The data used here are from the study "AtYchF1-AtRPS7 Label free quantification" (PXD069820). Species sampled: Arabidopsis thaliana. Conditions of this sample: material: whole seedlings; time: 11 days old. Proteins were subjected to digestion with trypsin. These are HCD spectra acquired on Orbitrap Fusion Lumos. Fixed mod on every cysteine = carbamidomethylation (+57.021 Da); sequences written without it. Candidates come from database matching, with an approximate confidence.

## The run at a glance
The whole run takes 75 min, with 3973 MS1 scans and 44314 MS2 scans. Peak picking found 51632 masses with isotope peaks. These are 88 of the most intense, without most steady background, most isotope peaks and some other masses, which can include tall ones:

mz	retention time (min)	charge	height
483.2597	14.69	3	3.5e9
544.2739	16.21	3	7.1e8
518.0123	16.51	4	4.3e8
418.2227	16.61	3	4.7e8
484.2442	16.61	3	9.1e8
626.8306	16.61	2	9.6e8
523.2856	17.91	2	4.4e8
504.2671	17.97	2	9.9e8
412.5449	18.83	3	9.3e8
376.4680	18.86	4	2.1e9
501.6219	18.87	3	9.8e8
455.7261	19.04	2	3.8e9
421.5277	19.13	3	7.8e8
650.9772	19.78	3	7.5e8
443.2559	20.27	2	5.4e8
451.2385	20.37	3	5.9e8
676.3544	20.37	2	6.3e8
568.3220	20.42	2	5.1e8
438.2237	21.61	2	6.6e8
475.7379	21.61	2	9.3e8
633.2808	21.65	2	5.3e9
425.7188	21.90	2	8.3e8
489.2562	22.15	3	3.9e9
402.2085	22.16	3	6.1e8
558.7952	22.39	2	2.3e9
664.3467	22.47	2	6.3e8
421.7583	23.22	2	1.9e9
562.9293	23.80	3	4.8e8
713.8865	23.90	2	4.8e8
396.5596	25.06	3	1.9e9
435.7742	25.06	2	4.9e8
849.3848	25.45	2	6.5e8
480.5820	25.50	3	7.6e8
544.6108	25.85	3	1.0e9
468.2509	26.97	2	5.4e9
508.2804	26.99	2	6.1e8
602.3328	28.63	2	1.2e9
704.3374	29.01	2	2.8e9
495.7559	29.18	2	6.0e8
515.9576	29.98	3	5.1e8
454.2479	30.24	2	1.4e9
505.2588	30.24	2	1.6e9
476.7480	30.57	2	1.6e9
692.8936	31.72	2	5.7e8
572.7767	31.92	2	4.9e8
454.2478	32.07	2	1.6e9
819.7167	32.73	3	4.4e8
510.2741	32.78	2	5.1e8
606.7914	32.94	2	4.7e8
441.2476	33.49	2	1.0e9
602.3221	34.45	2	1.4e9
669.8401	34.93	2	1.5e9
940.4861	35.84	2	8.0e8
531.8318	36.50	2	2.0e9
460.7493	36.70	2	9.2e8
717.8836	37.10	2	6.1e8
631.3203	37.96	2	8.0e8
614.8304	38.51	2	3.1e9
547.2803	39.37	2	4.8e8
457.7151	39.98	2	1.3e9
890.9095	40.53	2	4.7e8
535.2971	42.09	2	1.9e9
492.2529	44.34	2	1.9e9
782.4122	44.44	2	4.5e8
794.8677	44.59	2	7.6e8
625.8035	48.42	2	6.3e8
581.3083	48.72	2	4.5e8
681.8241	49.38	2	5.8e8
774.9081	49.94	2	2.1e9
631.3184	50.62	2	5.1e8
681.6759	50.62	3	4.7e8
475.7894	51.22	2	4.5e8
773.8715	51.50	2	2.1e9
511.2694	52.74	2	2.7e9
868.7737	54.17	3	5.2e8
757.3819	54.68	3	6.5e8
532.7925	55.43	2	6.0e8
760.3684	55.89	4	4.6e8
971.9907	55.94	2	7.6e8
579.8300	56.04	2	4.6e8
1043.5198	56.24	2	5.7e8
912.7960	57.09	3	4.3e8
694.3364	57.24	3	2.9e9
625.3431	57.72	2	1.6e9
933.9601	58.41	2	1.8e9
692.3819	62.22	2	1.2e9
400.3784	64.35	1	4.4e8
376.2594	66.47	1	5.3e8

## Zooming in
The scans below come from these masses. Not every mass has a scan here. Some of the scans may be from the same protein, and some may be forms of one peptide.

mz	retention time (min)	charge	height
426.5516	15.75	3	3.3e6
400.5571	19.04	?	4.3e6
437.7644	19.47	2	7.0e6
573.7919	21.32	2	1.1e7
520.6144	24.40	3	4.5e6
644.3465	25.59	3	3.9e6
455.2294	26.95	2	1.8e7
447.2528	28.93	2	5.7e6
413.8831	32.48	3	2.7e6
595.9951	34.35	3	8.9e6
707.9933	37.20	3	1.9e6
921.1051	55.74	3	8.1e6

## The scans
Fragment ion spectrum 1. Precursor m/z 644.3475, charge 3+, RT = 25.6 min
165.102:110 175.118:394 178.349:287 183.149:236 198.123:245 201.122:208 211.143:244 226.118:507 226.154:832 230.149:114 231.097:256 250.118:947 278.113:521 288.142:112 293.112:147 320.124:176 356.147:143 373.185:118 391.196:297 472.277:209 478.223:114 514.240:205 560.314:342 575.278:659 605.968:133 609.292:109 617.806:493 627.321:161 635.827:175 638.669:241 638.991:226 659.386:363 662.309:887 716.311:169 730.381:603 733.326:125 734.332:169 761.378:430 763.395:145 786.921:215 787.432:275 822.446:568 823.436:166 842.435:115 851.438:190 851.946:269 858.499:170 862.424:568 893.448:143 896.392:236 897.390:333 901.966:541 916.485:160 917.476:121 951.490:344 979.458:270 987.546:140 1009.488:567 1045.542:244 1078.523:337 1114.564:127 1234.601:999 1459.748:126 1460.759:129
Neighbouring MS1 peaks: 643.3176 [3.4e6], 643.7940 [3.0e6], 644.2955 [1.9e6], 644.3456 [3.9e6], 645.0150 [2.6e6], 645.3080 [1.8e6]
First choice: KTELPKPQFTVSPSTDR
Estimated confidence: almost certain
Competing matches: nothing close
From: Gamma carbonic anhydrase-like 1, mitochondrial (GAMMACAL1, Q9FMV1)
Explained peaks:
175.118,y1
183.149,internal LP-CO
198.123,internal PQ-CO
201.122,internal TV
211.143,internal LP
226.118,internal PQ
226.154,internal PK
230.149,b2
231.097,internal TE
288.142,y5++
373.185,y3-H2O
391.196,y3
472.277,b4
478.223,y4
575.278,y5
609.292,y11-NH3++
617.806,y11++
638.669,precursor-NH3+++
662.309,y6
730.381,y13++
761.378,y7
786.921,y14++
842.435,y15-H2O++
851.438,y15++
851.946,y15++ 13C
862.424,y8
893.448,y16-NH3++
901.966,y16++
1009.488,y9
1234.601,y11
1459.748,y13
1460.759,y13 13C

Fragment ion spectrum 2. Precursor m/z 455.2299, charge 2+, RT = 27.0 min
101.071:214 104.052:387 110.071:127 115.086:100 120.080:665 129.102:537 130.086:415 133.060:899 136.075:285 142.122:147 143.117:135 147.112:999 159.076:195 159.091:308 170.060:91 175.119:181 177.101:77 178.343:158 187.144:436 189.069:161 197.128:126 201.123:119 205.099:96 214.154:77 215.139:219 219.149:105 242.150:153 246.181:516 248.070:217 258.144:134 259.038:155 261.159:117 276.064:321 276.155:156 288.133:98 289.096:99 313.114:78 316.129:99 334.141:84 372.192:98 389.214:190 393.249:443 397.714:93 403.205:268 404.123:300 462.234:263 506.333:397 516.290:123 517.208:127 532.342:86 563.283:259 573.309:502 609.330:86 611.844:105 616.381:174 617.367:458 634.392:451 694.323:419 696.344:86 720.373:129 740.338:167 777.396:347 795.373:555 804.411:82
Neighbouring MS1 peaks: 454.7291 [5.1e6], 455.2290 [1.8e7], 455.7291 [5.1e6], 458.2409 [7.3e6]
First choice: DCQLFVK
Estimated confidence: almost certain
Competing matches: nothing close
From: ATP phosphoribosyltransferase 1, chloroplastic (HISN1A, Q9S762) (or a close relative)
Explained peaks:
101.071,Q immonium
120.080,F immonium
129.102,y1-H2O
130.086,y1-NH3
147.112,y1
246.181,y2
248.070,a2
276.064,b2
393.249,y3
397.714,y6++
404.123,b3
506.333,y4
517.208,b4
617.367,y5-NH3
634.392,y5
777.396,y6-NH3
Probably co-isolated: ITMTWEK, charge 2, m/z 454.73; its peaks: b2 215.139, y2 276.155, y3 462.234, y4 563.283, y5 694.323, y6 795.373

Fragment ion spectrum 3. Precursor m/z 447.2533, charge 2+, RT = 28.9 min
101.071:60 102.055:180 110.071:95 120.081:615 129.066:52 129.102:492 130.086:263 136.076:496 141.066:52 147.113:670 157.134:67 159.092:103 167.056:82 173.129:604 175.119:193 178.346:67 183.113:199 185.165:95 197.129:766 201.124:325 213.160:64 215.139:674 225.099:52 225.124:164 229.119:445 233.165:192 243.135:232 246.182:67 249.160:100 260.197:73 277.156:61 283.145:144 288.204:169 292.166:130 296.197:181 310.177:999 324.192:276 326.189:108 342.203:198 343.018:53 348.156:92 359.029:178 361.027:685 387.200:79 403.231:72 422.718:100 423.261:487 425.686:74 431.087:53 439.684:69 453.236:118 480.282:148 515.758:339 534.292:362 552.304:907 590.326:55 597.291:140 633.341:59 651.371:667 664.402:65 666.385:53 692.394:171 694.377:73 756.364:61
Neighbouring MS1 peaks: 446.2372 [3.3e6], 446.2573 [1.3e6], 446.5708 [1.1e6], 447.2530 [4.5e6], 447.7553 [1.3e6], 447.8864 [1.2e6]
First choice: ELVEIYK
Estimated confidence: highly likely
Competing matches: nothing close
From: MAR-binding filament-like protein 1 (MFP1, Q9LW85)
Explained peaks:
102.055,a1
129.102,y1-H2O
130.086,y1-NH3
136.076,Y immonium
147.113,y1
185.165,internal LV-CO
201.124,internal VE-CO
213.160,internal LV
215.139,a2
225.124,b2-H2O
229.119,internal VE
243.135,b2
249.160,internal IY-CO
277.156,internal IY
292.166,y2-H2O
310.177,y2
324.192,b3-H2O
326.189,y5++
342.203,b3
423.261,y3
453.236,b4-H2O
534.292,y4-H2O
552.304,y4
651.371,y5

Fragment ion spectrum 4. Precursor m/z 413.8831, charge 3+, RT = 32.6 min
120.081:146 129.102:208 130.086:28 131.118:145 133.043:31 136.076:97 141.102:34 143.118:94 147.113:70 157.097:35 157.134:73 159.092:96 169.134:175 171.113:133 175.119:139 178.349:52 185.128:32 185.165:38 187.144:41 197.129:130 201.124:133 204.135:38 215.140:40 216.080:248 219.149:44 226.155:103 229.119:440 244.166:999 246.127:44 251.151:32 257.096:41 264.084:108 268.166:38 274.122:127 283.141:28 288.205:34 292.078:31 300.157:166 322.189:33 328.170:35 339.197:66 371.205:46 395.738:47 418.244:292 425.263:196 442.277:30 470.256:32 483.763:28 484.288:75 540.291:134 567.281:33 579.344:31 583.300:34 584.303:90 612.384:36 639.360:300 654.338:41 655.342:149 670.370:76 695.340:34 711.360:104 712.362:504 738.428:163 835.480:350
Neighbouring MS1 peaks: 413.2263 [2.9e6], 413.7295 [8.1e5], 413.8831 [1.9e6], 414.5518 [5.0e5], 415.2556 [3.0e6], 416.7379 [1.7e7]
First choice: LCMPVVDHIR
Estimated confidence: almost certain
Competing matches: nothing close
From: 15-cis-phytoene desaturase, chloroplastic/chromoplastic (PDS, Q07356)
Explained peaks:
133.043,C(cam) immonium
175.119,y1
246.127,a2
274.122,b2
288.205,y2
328.170,internal MPV
418.244,y7++
425.263,y3
483.763,y8++
540.291,y4
639.360,y5
738.428,y6
835.480,y7

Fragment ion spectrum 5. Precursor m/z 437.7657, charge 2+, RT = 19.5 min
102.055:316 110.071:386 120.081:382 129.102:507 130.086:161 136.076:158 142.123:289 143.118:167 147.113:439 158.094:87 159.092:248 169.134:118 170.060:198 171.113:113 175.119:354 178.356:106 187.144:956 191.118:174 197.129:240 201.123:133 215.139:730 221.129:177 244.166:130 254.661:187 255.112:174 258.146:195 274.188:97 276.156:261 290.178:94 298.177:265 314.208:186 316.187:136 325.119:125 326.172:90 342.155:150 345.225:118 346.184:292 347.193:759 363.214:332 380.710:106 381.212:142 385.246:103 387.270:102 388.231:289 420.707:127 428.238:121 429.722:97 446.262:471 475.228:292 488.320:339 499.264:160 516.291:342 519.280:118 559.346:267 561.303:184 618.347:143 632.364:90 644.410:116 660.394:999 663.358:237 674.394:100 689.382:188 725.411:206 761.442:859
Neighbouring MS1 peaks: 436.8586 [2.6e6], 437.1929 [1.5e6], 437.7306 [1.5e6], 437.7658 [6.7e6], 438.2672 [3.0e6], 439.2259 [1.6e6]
First choice: ITTLVAEK
Estimated confidence: almost certain
Competing matches: nothing close
From: MAR-binding filament-like protein 1 (MFP1, Q9LW85)
Explained peaks:
102.055,E immonium
129.102,y1-H2O
130.086,y1-NH3
143.118,internal VA-CO
147.113,y1
171.113,internal VA
187.144,a2
197.129,b2-H2O
215.139,b2
258.146,y2-H2O
276.156,y2
298.177,b3-H2O
314.208,internal TLV
316.187,b3
347.193,y3
385.246,internal TLVA
446.262,y4
559.346,y5
660.394,y6
761.442,y7

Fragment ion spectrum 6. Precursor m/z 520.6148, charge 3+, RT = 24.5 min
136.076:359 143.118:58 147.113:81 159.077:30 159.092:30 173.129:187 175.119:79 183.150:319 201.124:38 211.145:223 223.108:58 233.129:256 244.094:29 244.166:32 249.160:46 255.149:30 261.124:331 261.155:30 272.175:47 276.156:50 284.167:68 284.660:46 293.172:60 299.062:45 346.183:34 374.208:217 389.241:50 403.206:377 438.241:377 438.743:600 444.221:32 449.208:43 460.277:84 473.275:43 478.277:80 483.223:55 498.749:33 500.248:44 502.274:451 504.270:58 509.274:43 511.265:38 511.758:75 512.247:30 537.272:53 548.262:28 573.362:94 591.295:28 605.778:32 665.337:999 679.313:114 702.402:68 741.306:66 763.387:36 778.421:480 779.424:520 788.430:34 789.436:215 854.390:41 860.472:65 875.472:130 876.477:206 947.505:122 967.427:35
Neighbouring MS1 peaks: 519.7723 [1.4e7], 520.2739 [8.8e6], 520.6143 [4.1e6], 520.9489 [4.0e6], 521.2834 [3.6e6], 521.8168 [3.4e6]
First choice: QKNEISASELALEK
Estimated confidence: highly likely
Competing matches: nothing close
From: MAR-binding filament-like protein 1 (MFP1, Q9LW85)
Explained peaks:
147.113,y1
276.156,y2
389.241,y3
460.277,y4
483.223,b4-NH3
500.248,b4
573.362,y5
702.402,y6
789.436,y7
860.472,y8
947.505,y9
Probably co-isolated: YPIYVGGNR, charge 2, m/z 519.77; its peaks: y1 175.119, b2 261.124, y3 346.183, b3 374.208, y4 403.206, y5 502.274, b4 537.272, y6 665.337, y7 778.421, y8 875.472

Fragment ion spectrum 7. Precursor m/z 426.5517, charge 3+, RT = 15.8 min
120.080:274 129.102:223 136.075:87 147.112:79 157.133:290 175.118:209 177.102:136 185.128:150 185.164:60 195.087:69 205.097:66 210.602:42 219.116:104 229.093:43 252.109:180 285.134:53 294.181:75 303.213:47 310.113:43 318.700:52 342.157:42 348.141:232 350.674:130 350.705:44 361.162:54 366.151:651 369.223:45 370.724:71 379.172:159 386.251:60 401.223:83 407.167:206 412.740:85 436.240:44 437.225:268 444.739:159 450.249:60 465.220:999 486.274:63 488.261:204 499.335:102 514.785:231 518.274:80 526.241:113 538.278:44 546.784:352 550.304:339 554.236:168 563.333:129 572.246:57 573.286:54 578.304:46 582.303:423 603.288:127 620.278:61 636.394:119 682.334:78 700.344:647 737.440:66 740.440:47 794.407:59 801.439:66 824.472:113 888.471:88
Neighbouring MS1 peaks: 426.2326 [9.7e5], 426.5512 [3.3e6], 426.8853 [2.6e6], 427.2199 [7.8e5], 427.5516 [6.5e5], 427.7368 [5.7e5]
First choice: not identified

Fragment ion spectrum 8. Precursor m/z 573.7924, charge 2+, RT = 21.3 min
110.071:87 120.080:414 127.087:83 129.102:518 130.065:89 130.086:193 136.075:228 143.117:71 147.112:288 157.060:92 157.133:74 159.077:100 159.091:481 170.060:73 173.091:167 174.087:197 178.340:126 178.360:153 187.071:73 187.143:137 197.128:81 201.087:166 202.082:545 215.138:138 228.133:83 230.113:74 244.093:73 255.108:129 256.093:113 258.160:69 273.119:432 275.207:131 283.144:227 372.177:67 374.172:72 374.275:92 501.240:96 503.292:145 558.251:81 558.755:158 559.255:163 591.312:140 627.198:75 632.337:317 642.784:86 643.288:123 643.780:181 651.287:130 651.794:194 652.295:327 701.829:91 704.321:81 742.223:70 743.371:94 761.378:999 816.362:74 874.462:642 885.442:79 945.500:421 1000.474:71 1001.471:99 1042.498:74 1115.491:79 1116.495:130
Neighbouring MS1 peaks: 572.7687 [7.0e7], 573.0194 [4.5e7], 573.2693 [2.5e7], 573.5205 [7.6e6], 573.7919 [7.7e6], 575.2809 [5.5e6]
First choice: NSAIEELNTR
Estimated confidence: almost certain
Competing matches: nothing close
From: MAR-binding filament-like protein 1 (MFP1, Q9LW85)
Explained peaks:
174.087,a2
202.082,b2
255.108,b3-H2O
256.093,b3-NH3
273.119,b3
372.177,internal IEE
503.292,y4
632.337,y5
743.371,y6-H2O
761.378,y6
874.462,y7
945.500,y8
Probably co-isolated: LTAEGGETGAVWDDGSHDDVKK, charge 4, m/z 572.52; its peaks: y1 147.112, b2 215.138, y2 275.207, y3 374.275, y8 885.442, y9 1000.474, y10 1115.491

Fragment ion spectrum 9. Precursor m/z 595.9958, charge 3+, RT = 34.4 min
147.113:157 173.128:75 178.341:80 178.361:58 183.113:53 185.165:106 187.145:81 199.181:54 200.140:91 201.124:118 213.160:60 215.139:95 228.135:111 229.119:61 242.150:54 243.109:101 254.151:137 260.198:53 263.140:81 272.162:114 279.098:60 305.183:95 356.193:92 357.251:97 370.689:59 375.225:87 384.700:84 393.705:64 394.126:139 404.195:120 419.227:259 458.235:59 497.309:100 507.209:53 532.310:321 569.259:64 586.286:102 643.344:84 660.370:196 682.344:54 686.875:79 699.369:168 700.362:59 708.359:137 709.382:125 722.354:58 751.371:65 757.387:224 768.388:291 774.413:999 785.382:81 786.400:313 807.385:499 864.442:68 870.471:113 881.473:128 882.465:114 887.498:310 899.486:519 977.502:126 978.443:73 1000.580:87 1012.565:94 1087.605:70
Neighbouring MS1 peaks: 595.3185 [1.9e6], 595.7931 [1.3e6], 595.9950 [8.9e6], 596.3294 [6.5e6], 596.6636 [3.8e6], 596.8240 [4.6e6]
First choice: AKEEQLSLINQLNSAK
Estimated confidence: almost certain
Competing matches: nothing close
From: MAR-binding filament-like protein 1 (MFP1, Q9LW85)
Explained peaks:
147.113,y1
183.113,b2-NH3
200.140,b2
201.124,y2-NH3
228.135,internal IN
242.150,internal QL
243.109,internal NQ
305.183,y3
356.193,internal INQ
384.700,b7-H2O++
393.705,b7++
419.227,y4
532.310,y5
569.259,b5-NH3
586.286,b5
643.344,y6-NH3
660.370,y6
682.344,b6-NH3
699.369,b6
757.387,y7-NH3
768.388,b7-H2O
774.413,y7
786.400,b7
870.471,y8-NH3
881.473,b8-H2O
882.465,b8-NH3
887.498,y8
899.486,b8
1000.580,y9
1012.565,b9
1087.605,y10

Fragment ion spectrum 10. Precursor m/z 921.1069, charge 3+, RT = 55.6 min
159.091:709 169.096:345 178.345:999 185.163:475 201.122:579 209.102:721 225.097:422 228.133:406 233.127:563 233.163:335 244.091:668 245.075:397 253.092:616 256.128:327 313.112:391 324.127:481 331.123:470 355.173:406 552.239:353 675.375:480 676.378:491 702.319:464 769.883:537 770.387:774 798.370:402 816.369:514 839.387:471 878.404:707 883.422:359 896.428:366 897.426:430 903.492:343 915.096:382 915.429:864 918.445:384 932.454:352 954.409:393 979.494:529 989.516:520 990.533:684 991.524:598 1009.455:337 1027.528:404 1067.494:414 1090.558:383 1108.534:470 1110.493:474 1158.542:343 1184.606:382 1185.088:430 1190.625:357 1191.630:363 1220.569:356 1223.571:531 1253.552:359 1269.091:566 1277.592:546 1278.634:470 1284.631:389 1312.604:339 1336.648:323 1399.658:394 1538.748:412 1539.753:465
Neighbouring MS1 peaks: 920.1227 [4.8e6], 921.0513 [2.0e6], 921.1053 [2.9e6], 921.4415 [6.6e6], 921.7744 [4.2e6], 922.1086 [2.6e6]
First choice: no peptide assigned

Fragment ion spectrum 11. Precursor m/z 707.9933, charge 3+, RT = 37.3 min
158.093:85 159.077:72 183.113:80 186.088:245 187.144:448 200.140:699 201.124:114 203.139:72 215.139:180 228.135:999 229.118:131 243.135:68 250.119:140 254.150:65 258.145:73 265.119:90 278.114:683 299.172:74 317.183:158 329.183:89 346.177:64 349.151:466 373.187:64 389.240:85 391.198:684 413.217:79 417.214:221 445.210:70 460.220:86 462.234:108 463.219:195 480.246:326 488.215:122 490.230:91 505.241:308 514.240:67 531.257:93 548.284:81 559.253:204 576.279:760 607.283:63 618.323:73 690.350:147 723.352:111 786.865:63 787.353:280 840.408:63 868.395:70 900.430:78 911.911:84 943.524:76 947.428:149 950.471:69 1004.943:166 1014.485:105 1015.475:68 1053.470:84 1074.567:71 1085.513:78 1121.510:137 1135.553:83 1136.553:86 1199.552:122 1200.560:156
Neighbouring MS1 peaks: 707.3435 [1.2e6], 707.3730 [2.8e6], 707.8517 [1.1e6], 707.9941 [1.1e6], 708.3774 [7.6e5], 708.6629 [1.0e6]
First choice: IDASYYGYRDDEDGILEK
Estimated confidence: highly likely
Competing matches: nothing close
From: hypothetical protein (At3g18790, A0A384KQ28)
Explained peaks:
201.124,a2
229.118,b2
258.145,y2-H2O
389.240,y3
786.865,y13++
868.395,y14++
900.430,y8-H2O
911.911,y15++
947.428,y16++
1004.943,y17++

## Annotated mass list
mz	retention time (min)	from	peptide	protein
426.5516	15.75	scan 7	unknown	-
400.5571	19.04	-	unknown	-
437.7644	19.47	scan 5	ITTLVAEK	MFP1
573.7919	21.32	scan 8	NSAIEELNTR	MFP1
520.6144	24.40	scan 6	QKNEISASELALEK	MFP1
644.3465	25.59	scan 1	KTELPKPQFTVSPSTDR	GAMMACAL1
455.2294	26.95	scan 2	DCQLFVK	HISN1A (or a close relative)
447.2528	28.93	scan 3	ELVEIYK	MFP1
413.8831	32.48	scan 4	LCMPVVDHIR	PDS
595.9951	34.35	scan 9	AKEEQLSLINQLNSAK	MFP1
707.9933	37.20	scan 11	IDASYYGYRDDEDGILEK	hypothetical protein (A0A384KQ28)
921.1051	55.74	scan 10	unknown	-

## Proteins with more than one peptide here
- Scans 3, 5, 6, 8 and 9: 5 peptides of MAR-binding filament-like protein 1 (MFP1, Q9LW85). These scans cover residues 197-212, 338-355, 501-514 and 544-550 of its 726 residues.